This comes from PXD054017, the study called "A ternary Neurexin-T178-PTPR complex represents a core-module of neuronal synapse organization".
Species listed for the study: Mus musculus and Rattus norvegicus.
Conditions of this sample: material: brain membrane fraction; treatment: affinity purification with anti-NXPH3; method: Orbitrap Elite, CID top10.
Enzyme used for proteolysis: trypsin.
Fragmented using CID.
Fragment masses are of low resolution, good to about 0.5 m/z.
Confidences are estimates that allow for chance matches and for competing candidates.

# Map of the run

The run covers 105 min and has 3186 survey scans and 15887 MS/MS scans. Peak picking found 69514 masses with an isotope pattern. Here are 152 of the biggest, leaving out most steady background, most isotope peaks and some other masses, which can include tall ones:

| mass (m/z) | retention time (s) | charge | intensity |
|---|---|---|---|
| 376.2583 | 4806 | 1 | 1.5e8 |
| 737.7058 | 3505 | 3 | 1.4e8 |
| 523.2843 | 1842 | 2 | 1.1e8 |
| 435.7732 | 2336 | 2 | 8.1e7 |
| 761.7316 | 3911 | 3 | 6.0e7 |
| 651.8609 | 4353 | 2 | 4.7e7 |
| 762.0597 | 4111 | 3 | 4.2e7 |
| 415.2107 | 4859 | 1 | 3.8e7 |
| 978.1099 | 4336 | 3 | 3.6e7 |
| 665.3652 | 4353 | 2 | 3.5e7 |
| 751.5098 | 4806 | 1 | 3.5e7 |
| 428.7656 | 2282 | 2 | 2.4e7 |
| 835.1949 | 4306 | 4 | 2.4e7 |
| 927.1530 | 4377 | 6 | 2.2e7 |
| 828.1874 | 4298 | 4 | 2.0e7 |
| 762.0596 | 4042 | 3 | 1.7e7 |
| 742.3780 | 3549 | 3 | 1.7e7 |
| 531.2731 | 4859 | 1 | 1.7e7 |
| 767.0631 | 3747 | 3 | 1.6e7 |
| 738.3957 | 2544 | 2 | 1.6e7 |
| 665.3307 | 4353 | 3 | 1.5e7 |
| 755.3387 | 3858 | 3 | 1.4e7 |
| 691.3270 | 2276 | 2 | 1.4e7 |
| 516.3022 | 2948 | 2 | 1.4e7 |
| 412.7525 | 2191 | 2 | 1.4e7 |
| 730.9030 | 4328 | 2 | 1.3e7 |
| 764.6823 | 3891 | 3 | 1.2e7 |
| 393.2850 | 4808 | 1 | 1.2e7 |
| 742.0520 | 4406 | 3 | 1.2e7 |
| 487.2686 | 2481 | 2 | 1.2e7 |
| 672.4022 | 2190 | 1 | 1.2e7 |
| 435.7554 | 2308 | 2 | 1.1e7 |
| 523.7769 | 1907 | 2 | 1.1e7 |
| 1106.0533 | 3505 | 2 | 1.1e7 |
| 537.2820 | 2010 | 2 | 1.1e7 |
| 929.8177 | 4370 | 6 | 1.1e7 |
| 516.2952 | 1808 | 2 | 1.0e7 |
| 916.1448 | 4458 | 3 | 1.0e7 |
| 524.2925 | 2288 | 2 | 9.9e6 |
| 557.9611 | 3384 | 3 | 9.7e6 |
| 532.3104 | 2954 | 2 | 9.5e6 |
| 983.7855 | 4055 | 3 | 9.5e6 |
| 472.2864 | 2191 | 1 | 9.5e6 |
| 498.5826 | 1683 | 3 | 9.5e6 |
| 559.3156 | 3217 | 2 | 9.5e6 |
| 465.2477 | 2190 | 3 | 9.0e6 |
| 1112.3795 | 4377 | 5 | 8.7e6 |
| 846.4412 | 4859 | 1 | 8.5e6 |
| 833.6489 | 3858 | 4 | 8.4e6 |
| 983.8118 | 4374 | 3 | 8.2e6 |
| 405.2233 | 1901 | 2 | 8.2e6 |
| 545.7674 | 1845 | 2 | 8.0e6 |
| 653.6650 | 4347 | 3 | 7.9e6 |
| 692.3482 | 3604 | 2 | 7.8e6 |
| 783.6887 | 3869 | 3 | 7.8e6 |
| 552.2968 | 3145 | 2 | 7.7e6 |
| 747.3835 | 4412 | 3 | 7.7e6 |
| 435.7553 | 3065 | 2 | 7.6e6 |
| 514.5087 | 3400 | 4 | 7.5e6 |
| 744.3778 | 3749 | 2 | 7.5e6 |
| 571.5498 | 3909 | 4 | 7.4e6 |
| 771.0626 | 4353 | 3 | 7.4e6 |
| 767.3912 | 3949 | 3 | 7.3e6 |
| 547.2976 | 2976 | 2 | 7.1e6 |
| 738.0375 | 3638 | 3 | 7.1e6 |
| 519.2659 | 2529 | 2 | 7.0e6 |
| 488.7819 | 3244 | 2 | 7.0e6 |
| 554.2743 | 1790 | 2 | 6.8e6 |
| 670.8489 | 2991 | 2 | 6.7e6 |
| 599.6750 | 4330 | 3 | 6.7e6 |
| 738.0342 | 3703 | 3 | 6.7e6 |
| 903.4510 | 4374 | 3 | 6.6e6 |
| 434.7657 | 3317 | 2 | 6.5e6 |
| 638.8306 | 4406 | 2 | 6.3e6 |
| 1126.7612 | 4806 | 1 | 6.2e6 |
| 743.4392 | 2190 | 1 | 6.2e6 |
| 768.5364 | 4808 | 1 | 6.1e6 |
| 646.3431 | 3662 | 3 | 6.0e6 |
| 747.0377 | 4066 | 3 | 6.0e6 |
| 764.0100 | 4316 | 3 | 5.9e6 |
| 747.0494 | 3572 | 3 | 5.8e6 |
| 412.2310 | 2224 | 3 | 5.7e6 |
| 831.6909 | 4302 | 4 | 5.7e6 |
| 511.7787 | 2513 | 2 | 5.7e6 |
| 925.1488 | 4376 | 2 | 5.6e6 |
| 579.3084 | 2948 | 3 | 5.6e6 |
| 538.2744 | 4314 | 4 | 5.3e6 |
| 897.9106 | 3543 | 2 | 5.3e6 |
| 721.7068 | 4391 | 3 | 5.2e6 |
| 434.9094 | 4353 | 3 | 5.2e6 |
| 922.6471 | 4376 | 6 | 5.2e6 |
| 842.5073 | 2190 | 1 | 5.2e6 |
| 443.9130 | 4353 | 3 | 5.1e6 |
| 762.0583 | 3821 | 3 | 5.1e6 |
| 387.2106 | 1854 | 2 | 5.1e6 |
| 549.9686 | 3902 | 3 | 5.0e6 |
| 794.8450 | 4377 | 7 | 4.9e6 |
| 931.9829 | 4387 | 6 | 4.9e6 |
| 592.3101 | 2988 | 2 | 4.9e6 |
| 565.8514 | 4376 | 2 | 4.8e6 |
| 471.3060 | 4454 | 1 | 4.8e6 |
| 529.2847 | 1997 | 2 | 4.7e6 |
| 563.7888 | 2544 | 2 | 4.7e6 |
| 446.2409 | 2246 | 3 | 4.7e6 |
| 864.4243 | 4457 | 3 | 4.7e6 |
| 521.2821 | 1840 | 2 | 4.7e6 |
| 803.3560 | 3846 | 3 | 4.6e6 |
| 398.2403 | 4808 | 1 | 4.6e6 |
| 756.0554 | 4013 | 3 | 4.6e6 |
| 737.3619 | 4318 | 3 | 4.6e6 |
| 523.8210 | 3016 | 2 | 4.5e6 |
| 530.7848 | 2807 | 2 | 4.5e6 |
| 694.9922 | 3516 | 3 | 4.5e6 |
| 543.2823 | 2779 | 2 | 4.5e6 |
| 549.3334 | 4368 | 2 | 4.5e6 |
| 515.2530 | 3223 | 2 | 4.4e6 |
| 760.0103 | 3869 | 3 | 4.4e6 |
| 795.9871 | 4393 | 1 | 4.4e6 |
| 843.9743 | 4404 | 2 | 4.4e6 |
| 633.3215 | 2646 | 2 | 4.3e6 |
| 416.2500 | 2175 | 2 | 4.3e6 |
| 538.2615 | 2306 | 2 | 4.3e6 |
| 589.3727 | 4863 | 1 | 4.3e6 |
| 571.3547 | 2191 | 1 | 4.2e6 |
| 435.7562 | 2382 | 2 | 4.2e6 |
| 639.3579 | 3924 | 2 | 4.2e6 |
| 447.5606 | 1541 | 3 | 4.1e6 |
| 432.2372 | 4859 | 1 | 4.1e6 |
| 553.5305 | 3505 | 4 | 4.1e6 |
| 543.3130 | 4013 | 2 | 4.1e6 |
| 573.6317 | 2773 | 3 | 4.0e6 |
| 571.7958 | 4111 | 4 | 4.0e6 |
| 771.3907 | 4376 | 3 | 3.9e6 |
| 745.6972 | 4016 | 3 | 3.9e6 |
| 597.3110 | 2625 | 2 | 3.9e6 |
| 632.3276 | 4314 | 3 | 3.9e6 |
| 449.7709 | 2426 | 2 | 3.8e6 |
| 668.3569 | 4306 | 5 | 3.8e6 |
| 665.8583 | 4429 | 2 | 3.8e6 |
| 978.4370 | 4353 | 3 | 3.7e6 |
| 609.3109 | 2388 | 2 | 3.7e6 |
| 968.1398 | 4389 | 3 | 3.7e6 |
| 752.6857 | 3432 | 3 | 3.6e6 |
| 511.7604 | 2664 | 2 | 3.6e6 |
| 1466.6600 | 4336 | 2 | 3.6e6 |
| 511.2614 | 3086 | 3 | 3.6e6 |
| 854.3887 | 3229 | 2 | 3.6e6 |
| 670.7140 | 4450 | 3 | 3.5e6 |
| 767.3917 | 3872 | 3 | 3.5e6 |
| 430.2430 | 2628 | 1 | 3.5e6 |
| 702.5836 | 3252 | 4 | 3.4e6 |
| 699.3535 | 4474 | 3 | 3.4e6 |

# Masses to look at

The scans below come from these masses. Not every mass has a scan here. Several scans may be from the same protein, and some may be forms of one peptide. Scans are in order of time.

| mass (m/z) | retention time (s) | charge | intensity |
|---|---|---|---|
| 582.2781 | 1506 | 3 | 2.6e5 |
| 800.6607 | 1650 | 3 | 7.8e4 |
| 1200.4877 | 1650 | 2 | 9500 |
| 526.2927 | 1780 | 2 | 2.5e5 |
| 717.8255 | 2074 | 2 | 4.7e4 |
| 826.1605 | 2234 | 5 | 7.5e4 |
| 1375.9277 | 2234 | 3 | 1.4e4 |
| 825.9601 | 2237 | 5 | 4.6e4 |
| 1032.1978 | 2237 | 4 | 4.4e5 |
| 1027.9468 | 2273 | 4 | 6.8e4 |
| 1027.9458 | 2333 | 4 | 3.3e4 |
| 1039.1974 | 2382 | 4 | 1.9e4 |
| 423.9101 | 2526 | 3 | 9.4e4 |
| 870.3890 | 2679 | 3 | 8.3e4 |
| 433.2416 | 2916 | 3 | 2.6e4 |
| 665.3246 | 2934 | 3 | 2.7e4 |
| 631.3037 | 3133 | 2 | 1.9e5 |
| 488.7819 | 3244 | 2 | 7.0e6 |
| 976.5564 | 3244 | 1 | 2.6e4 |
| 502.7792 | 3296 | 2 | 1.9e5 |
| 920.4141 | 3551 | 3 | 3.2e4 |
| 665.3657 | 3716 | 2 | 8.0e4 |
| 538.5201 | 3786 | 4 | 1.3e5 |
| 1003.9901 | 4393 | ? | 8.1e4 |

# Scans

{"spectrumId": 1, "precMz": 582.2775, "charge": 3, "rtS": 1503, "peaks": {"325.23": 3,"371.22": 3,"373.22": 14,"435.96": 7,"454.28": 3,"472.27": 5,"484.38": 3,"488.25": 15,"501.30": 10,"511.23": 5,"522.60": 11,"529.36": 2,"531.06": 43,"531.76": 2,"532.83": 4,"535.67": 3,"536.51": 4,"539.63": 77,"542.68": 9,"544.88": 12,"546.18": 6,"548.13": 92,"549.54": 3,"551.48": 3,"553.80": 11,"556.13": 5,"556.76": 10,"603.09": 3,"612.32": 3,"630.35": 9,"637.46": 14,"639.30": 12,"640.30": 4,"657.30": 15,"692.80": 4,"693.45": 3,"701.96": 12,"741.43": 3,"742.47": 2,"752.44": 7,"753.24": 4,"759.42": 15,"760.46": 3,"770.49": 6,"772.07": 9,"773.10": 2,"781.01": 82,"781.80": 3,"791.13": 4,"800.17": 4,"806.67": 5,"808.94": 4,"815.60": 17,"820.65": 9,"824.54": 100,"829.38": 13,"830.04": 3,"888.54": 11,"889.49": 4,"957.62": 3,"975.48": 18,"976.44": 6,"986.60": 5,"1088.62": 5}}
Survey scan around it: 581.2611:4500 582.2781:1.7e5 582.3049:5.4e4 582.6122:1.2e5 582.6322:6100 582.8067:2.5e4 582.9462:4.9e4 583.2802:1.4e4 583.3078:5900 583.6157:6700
Interpreted peaks:
y3: 373.22
y4: 501.30
y5: 630.35
y6: 759.42
y7: 888.54
y8: 975.48
y8^2+: 488.25
y9: 1088.62
y9^2+: 544.88
y11^2+: 637.46
y12^2+: 701.96
y14^2+: 781.01
y15^2+: 824.54
b5: 472.27
b6: 529.36
b7: 657.30
b8: 770.49
b10: 986.60
y5-H2O: 612.32
y6-H2O: 741.43
y14-H2O^2+: 772.07
y15-H2O^2+: 815.60
b5-H2O: 454.28
b6-H2O: 511.23
b7-H2O: 639.30
y6 isotope: 760.46
y7 isotope: 889.49
y8 isotope: 976.44
Match: PSGTEGQLSEEEKPEK
Match confidence: confident, 99%
Protein: Seipin (Bscl2, Q9Z2E9)

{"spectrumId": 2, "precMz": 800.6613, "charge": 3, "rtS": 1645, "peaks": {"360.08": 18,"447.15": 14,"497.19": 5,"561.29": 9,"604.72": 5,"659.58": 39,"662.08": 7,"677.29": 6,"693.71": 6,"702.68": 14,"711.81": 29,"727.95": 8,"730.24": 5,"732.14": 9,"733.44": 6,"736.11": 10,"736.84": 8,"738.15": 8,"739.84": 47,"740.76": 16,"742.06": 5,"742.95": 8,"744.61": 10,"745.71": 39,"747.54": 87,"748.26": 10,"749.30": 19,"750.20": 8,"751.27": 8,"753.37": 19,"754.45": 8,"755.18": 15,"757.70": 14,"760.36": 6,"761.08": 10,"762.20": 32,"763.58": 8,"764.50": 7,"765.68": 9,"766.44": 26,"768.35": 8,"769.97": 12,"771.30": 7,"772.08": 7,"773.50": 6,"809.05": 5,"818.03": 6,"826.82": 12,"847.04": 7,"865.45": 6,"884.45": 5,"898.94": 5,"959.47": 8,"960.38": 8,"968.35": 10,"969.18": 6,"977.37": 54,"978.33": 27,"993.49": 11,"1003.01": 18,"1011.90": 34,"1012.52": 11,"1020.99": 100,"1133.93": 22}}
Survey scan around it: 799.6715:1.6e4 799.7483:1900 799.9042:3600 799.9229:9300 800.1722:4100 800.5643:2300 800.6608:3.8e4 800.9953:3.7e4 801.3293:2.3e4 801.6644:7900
Interpreted peaks:
y3: 360.08
y4: 447.15
y7: 748.26
b6: 677.29
b8: 865.45
b9: 993.49
b9^2+: 497.19
b10^2+: 561.29
b11^2+: 604.72
b13^2+: 711.81
b14^2+: 762.20
b15^2+: 826.82
b16^2+: 884.45
b18^2+: 977.37
b19^2+: 1020.99
b21^2+: 1133.93
y7-H2O: 730.24
y9-H2O: 960.38
b14-H2O^2+: 753.37
b15-H2O^2+: 818.03
b18-H2O^2+: 968.35
b19-H2O^2+: 1011.90
Match: HQPGQESTQQSDVTEDGESPED
Match confidence: confident, 99%
Protein: Seipin (Bscl2, Q9Z2E9)

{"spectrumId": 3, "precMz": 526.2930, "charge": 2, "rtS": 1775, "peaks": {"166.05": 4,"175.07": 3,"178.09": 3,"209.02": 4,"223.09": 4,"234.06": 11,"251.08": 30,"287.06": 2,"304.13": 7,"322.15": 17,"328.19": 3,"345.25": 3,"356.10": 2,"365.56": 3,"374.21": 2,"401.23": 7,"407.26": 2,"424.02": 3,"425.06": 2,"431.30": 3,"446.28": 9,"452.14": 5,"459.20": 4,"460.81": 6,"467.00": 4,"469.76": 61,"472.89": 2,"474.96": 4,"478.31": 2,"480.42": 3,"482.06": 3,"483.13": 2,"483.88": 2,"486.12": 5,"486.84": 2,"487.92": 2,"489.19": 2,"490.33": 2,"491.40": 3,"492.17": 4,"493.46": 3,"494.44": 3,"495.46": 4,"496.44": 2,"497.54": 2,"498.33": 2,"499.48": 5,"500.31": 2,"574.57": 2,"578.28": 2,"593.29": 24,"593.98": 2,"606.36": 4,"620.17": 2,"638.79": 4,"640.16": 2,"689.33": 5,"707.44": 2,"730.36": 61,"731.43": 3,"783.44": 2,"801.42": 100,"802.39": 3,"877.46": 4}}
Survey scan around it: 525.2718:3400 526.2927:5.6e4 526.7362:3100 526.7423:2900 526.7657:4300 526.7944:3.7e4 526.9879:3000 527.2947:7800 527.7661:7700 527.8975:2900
Interpreted peaks:
y1: 175.07
y3: 345.25
y4: 446.28
y5: 593.29
y6: 730.36
y7: 801.42
y7^2+: 401.23
y8^2+: 469.76
b2: 251.08
b3: 322.15
b4: 459.20
b5: 606.36
b8: 877.46
y3-NH3: 328.19
y7-H2O: 783.44
b2-NH3: 234.06
b3-H2O: 304.13
b6-H2O: 689.33
a2: 223.09
a5: 578.28
y6 isotope: 731.43
y7 isotope: 802.39
Match: IHAHFTGLR
Match confidence: confident, 99%
Protein: Seipin (Bscl2, Q9Z2E9)

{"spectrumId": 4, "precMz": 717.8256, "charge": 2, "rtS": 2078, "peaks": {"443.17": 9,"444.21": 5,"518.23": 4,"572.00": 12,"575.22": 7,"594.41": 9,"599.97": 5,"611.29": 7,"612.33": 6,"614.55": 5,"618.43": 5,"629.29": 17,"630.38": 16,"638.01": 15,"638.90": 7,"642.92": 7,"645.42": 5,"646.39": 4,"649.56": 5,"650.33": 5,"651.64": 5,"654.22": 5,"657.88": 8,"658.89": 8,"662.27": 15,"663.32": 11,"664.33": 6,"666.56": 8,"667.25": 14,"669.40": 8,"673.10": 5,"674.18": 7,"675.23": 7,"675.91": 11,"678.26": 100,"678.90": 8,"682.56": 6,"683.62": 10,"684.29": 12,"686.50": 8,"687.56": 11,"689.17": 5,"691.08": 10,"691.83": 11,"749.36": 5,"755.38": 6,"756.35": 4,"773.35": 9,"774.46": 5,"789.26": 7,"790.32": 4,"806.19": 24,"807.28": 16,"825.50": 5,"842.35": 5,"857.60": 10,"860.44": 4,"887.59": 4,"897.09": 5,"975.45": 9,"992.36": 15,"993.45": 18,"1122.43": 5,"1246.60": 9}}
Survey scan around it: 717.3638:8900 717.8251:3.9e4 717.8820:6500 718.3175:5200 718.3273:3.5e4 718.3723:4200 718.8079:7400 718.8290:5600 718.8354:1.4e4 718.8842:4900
Interpreted peaks:
y7: 575.22
y8: 662.27
y9: 749.36
y10: 806.19
y12: 992.36
b6: 629.29
b8: 773.35
b9: 860.44
b10: 975.45
y10-NH3: 789.26
b6-H2O: 611.29
b8-H2O: 755.38
b9-H2O: 842.35
b4 or y6-NH3: 443.17
b8 isotope: 774.46
y10-NH3 isotope: 790.32
y10 isotope: 807.28
Match: SLLEGEGSSS[Formyl]GGGGGR
Match confidence: doubtful, 35%
Protein: Keratin, type I cytoskeletal 10 (Krt10, P02535) (or a close relative), a common contaminant, if the peptide is right

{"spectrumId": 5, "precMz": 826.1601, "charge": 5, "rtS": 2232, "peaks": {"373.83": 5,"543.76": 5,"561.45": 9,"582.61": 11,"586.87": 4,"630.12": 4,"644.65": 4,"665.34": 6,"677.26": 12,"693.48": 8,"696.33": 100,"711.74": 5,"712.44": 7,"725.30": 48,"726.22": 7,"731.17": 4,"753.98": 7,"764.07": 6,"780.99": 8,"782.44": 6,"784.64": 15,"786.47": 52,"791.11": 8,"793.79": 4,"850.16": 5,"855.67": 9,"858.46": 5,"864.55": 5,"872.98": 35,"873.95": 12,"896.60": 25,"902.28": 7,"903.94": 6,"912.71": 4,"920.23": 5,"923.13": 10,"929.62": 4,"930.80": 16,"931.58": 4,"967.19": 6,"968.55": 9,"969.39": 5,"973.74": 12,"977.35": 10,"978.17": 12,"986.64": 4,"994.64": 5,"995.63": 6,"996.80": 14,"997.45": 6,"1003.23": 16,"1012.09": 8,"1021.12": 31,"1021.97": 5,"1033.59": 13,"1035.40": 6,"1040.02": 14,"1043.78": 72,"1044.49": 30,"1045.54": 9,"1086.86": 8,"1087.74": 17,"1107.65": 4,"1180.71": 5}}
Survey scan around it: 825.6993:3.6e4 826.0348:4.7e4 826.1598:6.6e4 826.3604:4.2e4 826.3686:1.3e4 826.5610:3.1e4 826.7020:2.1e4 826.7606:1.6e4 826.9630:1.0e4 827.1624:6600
Interpreted peaks:
y16^2+: 872.98
y17^2+: 930.80
y19^2+: 1043.78
y19^3+: 696.33
y20^3+: 725.30
y27^3+: 973.74
b6: 677.26
b10^2+: 561.45
b18^2+: 977.35
b19^2+: 1021.12
b19-H2O^2+: 1012.09
Match: HQPGQESTQQSDVTEDGESPEDPSGTEGQLSEEEKPEK with an M+1 precursor
Match confidence: fairly confident, 85%
Protein: Seipin (Bscl2, Q9Z2E9)

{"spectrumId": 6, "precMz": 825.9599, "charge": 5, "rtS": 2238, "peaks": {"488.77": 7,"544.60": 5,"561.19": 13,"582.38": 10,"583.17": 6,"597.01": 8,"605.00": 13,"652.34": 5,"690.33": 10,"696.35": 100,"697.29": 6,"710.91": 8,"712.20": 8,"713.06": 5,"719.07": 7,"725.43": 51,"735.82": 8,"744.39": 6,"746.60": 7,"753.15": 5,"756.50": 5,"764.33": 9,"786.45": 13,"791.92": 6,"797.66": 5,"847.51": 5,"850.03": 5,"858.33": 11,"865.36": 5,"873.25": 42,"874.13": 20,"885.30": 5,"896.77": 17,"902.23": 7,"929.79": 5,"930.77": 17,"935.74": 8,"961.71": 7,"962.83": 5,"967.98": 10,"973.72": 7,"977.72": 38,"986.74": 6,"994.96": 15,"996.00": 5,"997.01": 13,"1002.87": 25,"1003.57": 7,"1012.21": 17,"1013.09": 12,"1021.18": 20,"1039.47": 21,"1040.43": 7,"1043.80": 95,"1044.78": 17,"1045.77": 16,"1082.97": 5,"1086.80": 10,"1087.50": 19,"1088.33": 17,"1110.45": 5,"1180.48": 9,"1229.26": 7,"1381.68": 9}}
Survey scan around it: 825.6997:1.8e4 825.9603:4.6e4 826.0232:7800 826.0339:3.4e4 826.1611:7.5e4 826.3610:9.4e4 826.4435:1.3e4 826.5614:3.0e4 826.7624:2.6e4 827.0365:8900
Compared with scan 2, the neutral mass is about 1725.80 Da heavier. Shared peaks include scan 2's b8, b10^2+, b11^2+, b13^2+, b18^2+ and b19^2+.
Interpreted peaks:
y16^2+: 873.25
y17^2+: 930.77
y18^2+: 994.96
y19^2+: 1043.80
y19^3+: 696.35
y20^2+: 1086.80
y20^3+: 725.43
b7: 764.33
b8: 865.36
b10^2+: 561.19
b11^2+: 605.00
b13^2+: 712.20
b18^2+: 977.72
b19^2+: 1021.18
y22^2+ or a11: 1180.48
Match: HQPGQESTQQSDVTEDGESPEDPSGTEGQLSEEEKPEK
Match confidence: fairly confident, 90%
Protein: Seipin (Bscl2, Q9Z2E9)

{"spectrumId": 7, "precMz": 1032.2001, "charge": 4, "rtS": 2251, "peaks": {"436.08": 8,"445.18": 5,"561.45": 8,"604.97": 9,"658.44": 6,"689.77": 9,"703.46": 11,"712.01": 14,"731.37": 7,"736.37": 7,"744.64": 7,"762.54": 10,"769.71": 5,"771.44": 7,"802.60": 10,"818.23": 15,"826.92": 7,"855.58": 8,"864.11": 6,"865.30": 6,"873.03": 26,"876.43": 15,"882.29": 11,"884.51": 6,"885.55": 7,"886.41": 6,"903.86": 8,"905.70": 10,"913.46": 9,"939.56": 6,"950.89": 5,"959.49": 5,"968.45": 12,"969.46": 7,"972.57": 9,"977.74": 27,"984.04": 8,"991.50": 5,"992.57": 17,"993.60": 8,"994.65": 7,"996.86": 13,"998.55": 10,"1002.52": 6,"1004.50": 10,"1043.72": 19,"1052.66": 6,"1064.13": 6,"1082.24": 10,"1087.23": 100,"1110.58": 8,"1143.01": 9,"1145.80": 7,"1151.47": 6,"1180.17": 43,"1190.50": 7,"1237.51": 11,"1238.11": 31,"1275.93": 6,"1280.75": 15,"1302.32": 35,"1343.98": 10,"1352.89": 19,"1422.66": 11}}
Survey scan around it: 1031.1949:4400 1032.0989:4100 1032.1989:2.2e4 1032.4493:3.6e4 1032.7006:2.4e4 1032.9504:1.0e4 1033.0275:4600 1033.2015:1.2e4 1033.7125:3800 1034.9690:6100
The same neutral mass as scan 6, in a different charge state and at about the same time. Shared peaks include that scan's b10^2+, b11^2+, b13^2+, b18^2+, y16^2+, y19^2+ and y20^2+.
Interpreted peaks:
y16^2+: 873.03
y19^2+: 1043.72
y20^2+: 1087.23
y21^2+: 1151.47
y22^2+: 1180.17
y23^2+: 1237.51
y24^2+: 1302.32
y25^2+: 1352.89
b10^2+: 561.45
b11^2+: 604.97
b13: 1422.66
b13^2+: 712.01
b14^2+: 762.54
b15^2+: 826.92
b16^2+: 884.51
b18^2+: 977.74
b11-H2O: 1190.50
a7: 736.37
Match: HQPGQESTQQSDVTEDGESPEDPSGTEGQLSEEEKPEK
Match confidence: fairly confident, 90%
Protein: Seipin (Bscl2, Q9Z2E9)

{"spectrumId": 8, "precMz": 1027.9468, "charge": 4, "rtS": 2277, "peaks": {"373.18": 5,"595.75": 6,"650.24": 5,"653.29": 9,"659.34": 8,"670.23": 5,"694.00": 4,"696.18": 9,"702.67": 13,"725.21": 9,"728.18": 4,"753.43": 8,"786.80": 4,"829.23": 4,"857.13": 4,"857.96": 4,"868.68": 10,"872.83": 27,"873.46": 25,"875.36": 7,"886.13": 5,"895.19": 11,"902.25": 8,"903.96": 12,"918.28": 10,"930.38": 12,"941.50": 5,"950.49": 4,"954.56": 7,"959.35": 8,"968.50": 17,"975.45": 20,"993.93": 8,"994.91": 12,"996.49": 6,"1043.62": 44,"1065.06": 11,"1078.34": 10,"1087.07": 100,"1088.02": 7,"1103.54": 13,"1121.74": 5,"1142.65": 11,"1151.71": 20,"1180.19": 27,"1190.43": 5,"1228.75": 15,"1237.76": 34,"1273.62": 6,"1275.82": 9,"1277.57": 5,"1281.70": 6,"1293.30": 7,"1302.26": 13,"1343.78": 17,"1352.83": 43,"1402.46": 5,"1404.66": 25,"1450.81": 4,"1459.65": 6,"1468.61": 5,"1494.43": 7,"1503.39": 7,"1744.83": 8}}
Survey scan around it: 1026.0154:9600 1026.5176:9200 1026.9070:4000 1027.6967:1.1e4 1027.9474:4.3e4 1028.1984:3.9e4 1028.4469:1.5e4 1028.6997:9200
Interpreted peaks: none
Match: no peptide assigned

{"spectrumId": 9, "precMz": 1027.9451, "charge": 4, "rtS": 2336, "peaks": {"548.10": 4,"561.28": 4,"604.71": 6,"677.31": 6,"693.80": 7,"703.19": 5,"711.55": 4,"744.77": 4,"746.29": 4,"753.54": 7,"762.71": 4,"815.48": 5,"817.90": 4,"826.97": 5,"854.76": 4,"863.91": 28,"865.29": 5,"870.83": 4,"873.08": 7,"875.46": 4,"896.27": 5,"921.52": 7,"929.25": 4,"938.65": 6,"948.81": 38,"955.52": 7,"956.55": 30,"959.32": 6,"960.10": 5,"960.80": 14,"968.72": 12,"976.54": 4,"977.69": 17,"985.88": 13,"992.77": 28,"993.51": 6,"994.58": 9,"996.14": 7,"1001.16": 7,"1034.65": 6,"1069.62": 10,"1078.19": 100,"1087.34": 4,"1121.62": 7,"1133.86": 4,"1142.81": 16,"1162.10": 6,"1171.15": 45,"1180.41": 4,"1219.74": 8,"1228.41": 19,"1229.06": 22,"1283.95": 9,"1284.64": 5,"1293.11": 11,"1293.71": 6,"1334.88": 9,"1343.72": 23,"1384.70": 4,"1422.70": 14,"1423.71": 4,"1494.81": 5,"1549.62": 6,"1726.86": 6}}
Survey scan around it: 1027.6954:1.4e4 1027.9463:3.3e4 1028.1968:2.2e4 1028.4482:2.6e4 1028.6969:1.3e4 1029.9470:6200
Compared with scan 6, this peptide measures about 17.01 Da lighter. Recurring here: that scan's b8, b10^2+ and b18^2+. Shifted by that mass, divided by the ion's charge: scan 6's y20^2+ to 1078.19.
Interpreted peaks:
y20^2+: 1078.19
y21^2+: 1142.81
y22^2+: 1171.15
y23^2+: 1229.06
y24^2+: 1293.71
y28^2+: 1494.81
b5: 548.10
b6: 677.31
b8: 865.29
b9: 993.51
b10: 1121.62
b10^2+: 561.28
b13: 1422.70
b15^2+: 826.97
b18^2+: 977.69
b24^2+: 1283.95
b7-H2O: 746.29
b20^2+ or y20-H2O^2+: 1069.62
b13 isotope: 1423.71
Match: HQPGQESTQQSDVTEDGESPEDPSGTEGQ[Ammonia-loss]LSEEEKPEK
Match confidence: tentative, 55%
Protein: Seipin (Bscl2, Q9Z2E9), if the peptide is right

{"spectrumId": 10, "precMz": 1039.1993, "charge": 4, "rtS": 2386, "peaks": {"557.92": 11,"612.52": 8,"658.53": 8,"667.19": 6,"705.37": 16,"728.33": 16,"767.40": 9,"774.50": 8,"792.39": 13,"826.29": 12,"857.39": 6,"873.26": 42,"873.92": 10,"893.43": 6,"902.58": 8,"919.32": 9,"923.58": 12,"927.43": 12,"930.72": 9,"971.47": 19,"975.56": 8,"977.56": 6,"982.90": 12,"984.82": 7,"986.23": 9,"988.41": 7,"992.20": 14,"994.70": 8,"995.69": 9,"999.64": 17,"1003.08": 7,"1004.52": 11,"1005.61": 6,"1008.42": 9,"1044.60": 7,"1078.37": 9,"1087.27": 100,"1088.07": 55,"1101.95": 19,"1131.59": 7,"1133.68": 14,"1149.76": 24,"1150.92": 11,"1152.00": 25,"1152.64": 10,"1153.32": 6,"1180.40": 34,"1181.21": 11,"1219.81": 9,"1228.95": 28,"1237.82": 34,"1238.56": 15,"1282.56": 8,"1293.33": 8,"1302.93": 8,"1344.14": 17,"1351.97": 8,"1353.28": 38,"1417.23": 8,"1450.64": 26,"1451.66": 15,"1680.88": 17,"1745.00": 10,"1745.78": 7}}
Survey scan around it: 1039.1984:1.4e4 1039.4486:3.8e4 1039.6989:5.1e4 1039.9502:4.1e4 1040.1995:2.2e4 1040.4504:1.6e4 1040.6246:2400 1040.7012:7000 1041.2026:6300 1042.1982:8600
Interpreted peaks:
y8: 975.56
y16: 1745.00
y16^2+: 873.26
y17^2+: 930.72
y20^2+: 1087.27
y21^2+: 1152.00
y22^2+: 1180.40
y23^2+: 1237.82
b6: 705.37
b7: 792.39
b8: 893.43
b13: 1450.64
b15: 1680.88
y24-H2O^2+: 1293.33
b7-H2O: 774.50
b9-NH3: 1004.52
b10-H2O: 1131.59
b9-NH3 isotope: 1005.61
b13 isotope: 1451.66
Match: [Formyl]-HQPGQESTQQSDVTEDGESPEDPSGTEGQLSEEEKPEK
Match confidence: doubtful, 35%
Protein: Seipin (Bscl2, Q9Z2E9), if the peptide is right

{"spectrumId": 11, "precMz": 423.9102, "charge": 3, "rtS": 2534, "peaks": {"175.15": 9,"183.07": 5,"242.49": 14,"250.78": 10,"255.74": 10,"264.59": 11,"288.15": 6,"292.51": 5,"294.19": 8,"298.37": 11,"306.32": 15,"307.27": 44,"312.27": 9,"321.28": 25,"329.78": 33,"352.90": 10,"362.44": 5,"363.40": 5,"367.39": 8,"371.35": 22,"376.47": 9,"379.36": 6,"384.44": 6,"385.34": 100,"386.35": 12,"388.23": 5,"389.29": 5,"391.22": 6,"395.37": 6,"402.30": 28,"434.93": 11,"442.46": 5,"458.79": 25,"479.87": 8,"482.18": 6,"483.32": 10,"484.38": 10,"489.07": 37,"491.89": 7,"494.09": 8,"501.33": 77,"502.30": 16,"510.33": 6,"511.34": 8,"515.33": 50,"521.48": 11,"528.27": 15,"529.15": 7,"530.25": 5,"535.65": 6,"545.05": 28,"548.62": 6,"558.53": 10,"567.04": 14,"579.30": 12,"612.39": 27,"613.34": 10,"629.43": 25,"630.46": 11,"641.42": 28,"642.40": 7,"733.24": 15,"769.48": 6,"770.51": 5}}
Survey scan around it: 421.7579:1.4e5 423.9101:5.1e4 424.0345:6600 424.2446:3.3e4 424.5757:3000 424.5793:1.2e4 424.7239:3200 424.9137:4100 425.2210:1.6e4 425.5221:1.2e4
Interpreted peaks:
y1: 175.15
y2: 288.15
y3: 402.30
y4: 501.33
y5: 629.43
y8^2+: 489.07
y9^2+: 567.04
b2: 294.19
b4: 528.27
b5: 641.42
b5^2+: 321.28
b6: 769.48
b6^2+: 385.34
b7^2+: 434.93
b8^2+: 491.89
y5-NH3: 612.39
y8-H2O^2+: 479.87
b4-H2O: 510.33
b5-H2O^2+: 312.27
y4 isotope: 502.30
b4 isotope: 529.15
y5-NH3 isotope: 613.34
y5 isotope: 630.46
b5 isotope: 642.40
Match: HRFSLQVNIR
Match confidence: confident, 99%
Protein: Seipin (Bscl2, Q9Z2E9)

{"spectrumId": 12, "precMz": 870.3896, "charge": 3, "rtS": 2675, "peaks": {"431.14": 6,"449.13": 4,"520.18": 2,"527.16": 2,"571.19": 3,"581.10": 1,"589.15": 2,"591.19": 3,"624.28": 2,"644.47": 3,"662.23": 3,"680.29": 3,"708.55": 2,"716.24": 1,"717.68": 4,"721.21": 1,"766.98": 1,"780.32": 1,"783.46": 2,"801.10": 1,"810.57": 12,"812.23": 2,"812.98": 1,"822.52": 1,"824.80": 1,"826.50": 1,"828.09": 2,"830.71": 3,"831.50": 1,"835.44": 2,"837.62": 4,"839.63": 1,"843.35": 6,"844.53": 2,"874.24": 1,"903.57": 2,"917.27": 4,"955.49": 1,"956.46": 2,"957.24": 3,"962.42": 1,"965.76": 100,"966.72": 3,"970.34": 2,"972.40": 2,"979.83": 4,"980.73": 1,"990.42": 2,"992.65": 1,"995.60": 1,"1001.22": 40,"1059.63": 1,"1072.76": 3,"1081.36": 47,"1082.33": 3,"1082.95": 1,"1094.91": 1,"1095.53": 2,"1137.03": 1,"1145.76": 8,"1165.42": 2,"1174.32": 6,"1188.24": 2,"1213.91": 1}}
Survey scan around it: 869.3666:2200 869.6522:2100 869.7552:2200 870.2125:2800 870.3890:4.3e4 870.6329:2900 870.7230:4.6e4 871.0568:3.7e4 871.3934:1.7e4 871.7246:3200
Interpreted peaks:
y15^2+: 717.68
y19^2+: 917.27
y20^2+: 965.76
y21^2+: 1001.22
y22^2+: 1081.36
y23^2+: 1145.76
y25^3+: 812.23
b4: 449.13
b6: 680.29
b9: 990.42
b4-H2O: 431.14
b5-H2O: 591.19
b6-H2O: 662.23
y17^2+ or b16-H2O^2+: 810.57
Match: [Formyl]-M[Oxidation]SGEC[Carbamidomethyl]APNVSVSVSTSHTTISGGGSR
Match confidence: tentative, 45%
Close rivals: M[Oxidation]S[Formyl]GEC[Carbamidomethyl]APNVSVSVSTSHTTISGGGSR (tentative, 40%)
Positional isomers that this scan does not fully resolve.
Protein: Keratin, type II cytoskeletal 1 (KRT1, P04264, Homo sapiens) (or a close relative), a common contaminant

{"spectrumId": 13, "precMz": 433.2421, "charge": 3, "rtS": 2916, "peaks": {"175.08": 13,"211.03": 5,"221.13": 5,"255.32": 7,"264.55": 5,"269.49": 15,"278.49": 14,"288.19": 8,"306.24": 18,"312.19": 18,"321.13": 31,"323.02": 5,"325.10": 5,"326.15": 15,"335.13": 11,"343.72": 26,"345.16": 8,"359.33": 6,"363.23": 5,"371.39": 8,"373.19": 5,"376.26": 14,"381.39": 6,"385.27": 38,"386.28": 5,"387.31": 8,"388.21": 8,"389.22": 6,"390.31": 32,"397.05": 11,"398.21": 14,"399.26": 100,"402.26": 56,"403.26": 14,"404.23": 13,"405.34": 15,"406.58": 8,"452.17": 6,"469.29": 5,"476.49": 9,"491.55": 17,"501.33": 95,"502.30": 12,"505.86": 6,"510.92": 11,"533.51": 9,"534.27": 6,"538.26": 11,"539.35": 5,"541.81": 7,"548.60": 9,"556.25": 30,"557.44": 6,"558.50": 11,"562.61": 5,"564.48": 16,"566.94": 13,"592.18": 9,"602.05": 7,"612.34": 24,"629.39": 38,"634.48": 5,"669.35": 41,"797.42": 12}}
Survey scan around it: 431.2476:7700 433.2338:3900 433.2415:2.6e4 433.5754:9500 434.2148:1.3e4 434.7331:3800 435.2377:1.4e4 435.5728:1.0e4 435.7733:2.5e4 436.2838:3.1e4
Against scan 11, this peptide measures about 28.00 Da heavier. The peaks in common include scan 11's y1, y2, y3, y4, y5 and y9^2+. Moved by the same mass, divided by the ion's charge: that scan's b4 to 556.25, b5 to 669.35, b5^2+ to 335.13, b6 to 797.42, b6^2+ to 399.26.
Interpreted peaks:
y1: 175.08
y2: 288.19
y3: 402.26
y4: 501.33
y5: 629.39
y9^2+: 566.94
b3: 469.29
b4: 556.25
b5: 669.35
b5^2+: 335.13
b6: 797.42
b6^2+: 399.26
b8^2+: 505.86
y3-NH3: 385.27
y5-NH3: 612.34
b3-NH3: 452.17
b4-H2O: 538.26
b5-H2O^2+: 326.15
b6-H2O^2+: 390.31
y3-NH3 isotope: 386.28
y3 isotope: 403.26
y4 isotope: 502.30
b4-H2O isotope: 539.35
b4 isotope: 557.44
Match: [Formyl]-HRFSLQVNIR
Match confidence: fairly confident, 85%
Protein: Seipin (Bscl2, Q9Z2E9)

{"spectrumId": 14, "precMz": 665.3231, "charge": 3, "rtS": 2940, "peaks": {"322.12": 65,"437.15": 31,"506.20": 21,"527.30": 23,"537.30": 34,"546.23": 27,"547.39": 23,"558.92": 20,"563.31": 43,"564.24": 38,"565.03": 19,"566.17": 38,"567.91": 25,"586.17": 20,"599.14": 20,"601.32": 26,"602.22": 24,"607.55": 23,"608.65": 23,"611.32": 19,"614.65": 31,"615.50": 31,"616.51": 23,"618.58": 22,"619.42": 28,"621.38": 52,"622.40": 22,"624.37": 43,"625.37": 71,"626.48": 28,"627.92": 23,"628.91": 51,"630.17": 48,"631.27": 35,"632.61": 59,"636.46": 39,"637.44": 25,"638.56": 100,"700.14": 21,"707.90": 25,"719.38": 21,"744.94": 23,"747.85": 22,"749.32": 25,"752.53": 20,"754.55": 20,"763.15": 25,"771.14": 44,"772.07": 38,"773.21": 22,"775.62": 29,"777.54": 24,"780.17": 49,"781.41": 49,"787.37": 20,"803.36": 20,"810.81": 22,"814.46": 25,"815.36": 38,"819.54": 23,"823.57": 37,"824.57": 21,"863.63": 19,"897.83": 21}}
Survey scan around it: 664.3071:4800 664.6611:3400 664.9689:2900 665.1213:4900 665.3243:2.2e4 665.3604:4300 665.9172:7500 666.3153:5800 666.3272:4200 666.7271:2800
Interpreted peaks: none
Match: not identified

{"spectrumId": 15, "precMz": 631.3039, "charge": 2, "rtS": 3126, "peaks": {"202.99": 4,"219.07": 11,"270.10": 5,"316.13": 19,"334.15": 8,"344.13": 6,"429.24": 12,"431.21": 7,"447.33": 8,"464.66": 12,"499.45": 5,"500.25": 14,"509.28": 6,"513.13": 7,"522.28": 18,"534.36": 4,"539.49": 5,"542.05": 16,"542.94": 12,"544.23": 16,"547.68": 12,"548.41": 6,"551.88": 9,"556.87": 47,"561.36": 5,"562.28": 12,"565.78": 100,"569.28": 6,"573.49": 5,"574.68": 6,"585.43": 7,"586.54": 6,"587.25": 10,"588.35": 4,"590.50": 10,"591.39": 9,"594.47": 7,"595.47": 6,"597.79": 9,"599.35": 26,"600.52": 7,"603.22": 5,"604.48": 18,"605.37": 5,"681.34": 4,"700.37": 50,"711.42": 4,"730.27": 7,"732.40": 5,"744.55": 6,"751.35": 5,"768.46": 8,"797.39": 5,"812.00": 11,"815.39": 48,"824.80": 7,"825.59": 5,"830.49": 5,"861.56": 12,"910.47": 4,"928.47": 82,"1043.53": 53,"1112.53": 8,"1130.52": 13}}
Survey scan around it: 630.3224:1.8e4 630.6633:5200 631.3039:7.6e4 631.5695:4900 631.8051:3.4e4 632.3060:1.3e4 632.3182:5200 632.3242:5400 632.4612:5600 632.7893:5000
Interpreted peaks:
y2: 219.07
y3: 334.15
y4: 447.33
y5: 562.28
b3: 344.13
b4: 500.25
b5: 587.25
b6: 700.37
b7: 815.39
b8: 928.47
b9: 1043.53
b9^2+: 522.28
b10: 1130.52
b10^2+: 565.78
y4-H2O: 429.24
y5-H2O: 544.23
b5-H2O: 569.28
b7-H2O: 797.39
b8-H2O: 910.47
b10-H2O: 1112.53
b10-H2O^2+: 556.87
a3 or y3-H2O: 316.13
b5 isotope: 588.35
Match: DNNRSLDLDSI
Match confidence: confident, 99%
Protein: Keratin, type II cytoskeletal 1 (KRT1, P04264, Homo sapiens) (or a close relative), a common contaminant

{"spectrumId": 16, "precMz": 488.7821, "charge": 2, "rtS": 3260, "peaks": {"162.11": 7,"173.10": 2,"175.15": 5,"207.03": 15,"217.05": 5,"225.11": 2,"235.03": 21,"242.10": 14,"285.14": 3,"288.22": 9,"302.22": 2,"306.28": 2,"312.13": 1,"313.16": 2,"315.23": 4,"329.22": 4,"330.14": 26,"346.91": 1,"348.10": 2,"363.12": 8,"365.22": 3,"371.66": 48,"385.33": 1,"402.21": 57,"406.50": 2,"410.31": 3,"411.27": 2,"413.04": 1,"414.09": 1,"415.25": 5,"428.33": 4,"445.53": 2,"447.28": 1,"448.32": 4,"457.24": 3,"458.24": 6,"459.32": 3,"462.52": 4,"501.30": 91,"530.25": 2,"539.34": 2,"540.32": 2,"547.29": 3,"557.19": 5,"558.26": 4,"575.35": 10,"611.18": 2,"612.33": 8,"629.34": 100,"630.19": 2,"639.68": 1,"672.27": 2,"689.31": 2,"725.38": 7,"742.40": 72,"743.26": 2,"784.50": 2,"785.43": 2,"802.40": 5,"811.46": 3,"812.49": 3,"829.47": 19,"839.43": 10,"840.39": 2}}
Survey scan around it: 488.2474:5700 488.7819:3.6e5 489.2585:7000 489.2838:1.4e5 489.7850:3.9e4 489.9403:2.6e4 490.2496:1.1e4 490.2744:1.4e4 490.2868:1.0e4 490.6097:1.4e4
Compared with scan 11, the neutral mass is about 293.16 Da lighter. Recurring here: scan 11's y1, y2, y3, y4 and y5. Shifted by that mass: scan 11's b4 to 235.03 (b2 here), b5 to 348.10 (b3 here).
Interpreted peaks:
y1: 175.15
y2: 288.22
y3: 402.21
y4: 501.30
y5: 629.34
y5^2+: 315.23
y6: 742.40
y6^2+: 371.66
y7: 829.47
y7^2+: 415.25
b2: 235.03
b3: 348.10
b5: 575.35
b6: 689.31
b7: 802.40
y5-NH3: 612.33
y6-NH3: 725.38
y7-H2O: 811.46
b2-H2O: 217.05
b3-H2O: 330.14
b4-H2O: 458.24
b5-H2O: 557.19
b6-NH3: 672.27
b7-H2O: 784.50
b7-NH3: 785.43
a2: 207.03
a5: 547.29
y5 isotope: 630.19
y6 isotope: 743.26
Match: FSLQVNIR
Match confidence: confident, 99%
Protein: Seipin (Bscl2, Q9Z2E9)

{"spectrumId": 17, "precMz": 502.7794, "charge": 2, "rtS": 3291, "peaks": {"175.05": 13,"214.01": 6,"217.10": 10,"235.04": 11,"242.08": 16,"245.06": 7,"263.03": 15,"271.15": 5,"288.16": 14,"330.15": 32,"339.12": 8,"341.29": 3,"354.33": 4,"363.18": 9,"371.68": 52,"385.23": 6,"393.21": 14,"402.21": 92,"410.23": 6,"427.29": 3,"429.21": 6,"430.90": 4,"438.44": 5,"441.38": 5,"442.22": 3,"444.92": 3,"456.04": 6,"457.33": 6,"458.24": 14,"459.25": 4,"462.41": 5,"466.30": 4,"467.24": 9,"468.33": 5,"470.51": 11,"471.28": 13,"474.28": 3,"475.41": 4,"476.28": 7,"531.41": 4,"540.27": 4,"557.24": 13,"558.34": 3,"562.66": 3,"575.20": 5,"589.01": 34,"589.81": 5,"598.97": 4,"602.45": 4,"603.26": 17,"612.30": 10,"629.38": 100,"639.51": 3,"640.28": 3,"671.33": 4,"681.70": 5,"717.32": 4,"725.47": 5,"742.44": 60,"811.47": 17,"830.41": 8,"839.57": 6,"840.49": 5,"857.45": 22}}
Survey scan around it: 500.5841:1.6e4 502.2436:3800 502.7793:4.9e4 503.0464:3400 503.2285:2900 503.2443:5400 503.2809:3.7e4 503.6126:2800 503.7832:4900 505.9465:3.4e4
Interpreted peaks: none
Match: unknown

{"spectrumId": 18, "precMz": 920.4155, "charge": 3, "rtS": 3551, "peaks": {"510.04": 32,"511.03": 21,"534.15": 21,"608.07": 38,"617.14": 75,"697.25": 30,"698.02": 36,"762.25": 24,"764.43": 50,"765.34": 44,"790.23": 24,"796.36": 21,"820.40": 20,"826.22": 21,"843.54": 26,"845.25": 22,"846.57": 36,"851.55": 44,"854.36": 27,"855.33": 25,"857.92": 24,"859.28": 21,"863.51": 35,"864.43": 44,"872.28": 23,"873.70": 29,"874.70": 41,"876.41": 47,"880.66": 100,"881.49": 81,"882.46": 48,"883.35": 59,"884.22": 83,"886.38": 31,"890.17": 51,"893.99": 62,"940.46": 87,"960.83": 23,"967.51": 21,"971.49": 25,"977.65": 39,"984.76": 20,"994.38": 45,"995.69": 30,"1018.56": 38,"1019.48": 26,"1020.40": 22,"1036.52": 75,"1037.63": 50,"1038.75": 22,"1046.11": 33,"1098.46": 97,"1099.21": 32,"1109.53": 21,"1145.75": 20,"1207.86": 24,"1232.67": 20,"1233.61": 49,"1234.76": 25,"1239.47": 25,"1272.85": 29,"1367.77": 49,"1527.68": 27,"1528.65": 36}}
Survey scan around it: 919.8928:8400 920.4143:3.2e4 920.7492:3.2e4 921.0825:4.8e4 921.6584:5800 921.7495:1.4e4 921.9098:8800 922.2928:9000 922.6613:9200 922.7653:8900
Interpreted peaks:
y7: 764.43
y8: 851.55
y10: 1036.52
y12: 1232.67
y12^2+: 617.14
y15^2+: 826.22
y16^2+: 883.35
y20^2+: 1098.46
y23^2+: 1272.85
b9: 994.38
b10: 1109.53
b12: 1367.77
b13: 1527.68
y13^2+ or a6: 697.25
y10 isotope: 1037.63
Match: TNVSYC[Carbamidomethyl]GVLDEEC[Carbamidomethyl]PVQGSGVNFEAK
Match confidence: fairly confident, 90%
Protein: Voltage-dependent L-type calcium channel subunit beta-3 (Cacnb3, P54285)

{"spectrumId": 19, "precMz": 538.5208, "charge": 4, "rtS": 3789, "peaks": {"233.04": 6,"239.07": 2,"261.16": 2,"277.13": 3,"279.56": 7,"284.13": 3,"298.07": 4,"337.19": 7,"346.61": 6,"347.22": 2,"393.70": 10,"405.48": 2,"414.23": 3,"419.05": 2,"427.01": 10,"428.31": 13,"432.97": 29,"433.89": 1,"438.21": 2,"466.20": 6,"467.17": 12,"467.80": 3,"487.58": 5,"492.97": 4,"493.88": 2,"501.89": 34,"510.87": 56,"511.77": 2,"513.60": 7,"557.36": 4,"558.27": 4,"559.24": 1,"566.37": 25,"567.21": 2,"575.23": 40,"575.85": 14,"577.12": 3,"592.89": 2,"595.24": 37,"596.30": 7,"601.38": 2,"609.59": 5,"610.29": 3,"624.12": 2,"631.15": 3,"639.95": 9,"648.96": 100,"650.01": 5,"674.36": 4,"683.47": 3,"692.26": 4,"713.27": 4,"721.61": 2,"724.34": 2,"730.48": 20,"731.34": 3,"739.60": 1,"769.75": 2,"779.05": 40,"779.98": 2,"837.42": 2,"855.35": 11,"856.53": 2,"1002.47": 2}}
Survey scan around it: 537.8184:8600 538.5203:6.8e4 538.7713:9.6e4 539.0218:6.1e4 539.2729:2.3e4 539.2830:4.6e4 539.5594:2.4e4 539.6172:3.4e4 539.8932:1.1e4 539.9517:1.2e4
Interpreted peaks:
y4: 558.27
y6^2+: 393.70
y7^2+: 467.17
y8^2+: 510.87
y9^2+: 575.23
y10^2+: 648.96
y10^3+: 432.97
y11^2+: 730.48
y12^2+: 779.05
b2: 239.07
b4: 466.20
b5: 595.24
b6: 692.26
b7: 855.35
b7^2+: 428.31
b8^2+: 501.89
b11^2+: 683.47
y10-H2O^2+: 639.95
y10-H2O^3+ or y3-NH3: 427.01
b9^2+ or y9-H2O^2+: 566.37
y4 isotope: 559.24
b5 isotope: 596.30
b7 isotope: 856.53
Match: THNLEPYFESFIN[Deamidated]NLRR
Match confidence: leaning, 75%
Close rivals: THNLEPYFESFINN[Deamidated]LRR (doubtful, 10%)
Positional isomers that this scan does not fully resolve.
Protein: Keratin, type II cytoskeletal 1 (KRT1, P04264, Homo sapiens) (or a close relative), a common contaminant

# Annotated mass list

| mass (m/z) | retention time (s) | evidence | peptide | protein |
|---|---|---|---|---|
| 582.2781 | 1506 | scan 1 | PSGTEGQLSEEEKPEK | Bscl2 |
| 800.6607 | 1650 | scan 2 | HQPGQESTQQSDVTEDGESPED | Bscl2 |
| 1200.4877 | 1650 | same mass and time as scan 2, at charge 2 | HQPGQESTQQSDVTEDGESPED | Bscl2 |
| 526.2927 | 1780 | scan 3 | IHAHFTGLR | Bscl2 |
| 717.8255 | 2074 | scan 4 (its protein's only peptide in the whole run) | SLLEGEGSSS[Formyl]GGGGGR (only a guess) | Krt10 (or a close relative), a contaminant, if the peptide is right (rests on one peptide) |
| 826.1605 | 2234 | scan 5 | HQPGQESTQQSDVTEDGESPEDPSGTEGQLSEEEKPEK with an M+1 precursor | Bscl2 |
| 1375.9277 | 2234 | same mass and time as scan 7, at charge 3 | HQPGQESTQQSDVTEDGESPEDPSGTEGQLSEEEKPEK | Bscl2 |
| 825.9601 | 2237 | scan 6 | HQPGQESTQQSDVTEDGESPEDPSGTEGQLSEEEKPEK | Bscl2 |
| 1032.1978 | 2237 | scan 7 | HQPGQESTQQSDVTEDGESPEDPSGTEGQLSEEEKPEK | Bscl2 |
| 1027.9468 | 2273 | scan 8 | unknown | - |
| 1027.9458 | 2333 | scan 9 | HQPGQESTQQSDVTEDGESPEDPSGTEGQ[Ammonia-loss]LSEEEKPEK (uncertain) | Bscl2, if the peptide is right |
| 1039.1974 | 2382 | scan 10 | [Formyl]-HQPGQESTQQSDVTEDGESPEDPSGTEGQLSEEEKPEK (only a guess) | Bscl2, if the peptide is right |
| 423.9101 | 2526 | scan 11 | HRFSLQVNIR | Bscl2 |
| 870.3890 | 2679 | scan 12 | [Formyl]-M[Oxidation]SGEC[Carbamidomethyl]APNVSVSVSTSHTTISGGGSR (site uncertain) | KRT1 of Homo sapiens (or a close relative), a contaminant |
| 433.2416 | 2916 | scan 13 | [Formyl]-HRFSLQVNIR | Bscl2 |
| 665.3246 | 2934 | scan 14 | unknown | - |
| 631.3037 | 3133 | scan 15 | DNNRSLDLDSI | KRT1 of Homo sapiens (or a close relative), a contaminant |
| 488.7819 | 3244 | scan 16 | FSLQVNIR | Bscl2 |
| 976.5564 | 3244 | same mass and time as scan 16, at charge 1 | FSLQVNIR | Bscl2 |
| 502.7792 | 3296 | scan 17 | unknown | - |
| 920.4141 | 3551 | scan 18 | TNVSYC[Carbamidomethyl]GVLDEEC[Carbamidomethyl]PVQGSGVNFEAK | Cacnb3 |
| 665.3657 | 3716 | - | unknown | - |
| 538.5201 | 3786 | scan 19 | THNLEPYFESFIN[Deamidated]NLRR (site uncertain) | KRT1 of Homo sapiens (or a close relative), a contaminant |
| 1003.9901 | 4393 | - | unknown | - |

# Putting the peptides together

- Scans 1, 2, 3, 5, 6, 7, 11, 13 and 16: 6 peptides of Seipin (Bscl2, Q9Z2E9). These scans cover residues 216-224, 266-275 and 291-328 of its 383 residues. Scans 9 and 10 may belong here too.
- Scans 12, 15 and 19: 3 peptides of Keratin, type II cytoskeletal 1 (KRT1, P04264, Homo sapiens), a common contaminant. These scans cover residues 224-240, 340-350 and 493-518 of its 644 residues. 1 of the peptides could also come from a close relative.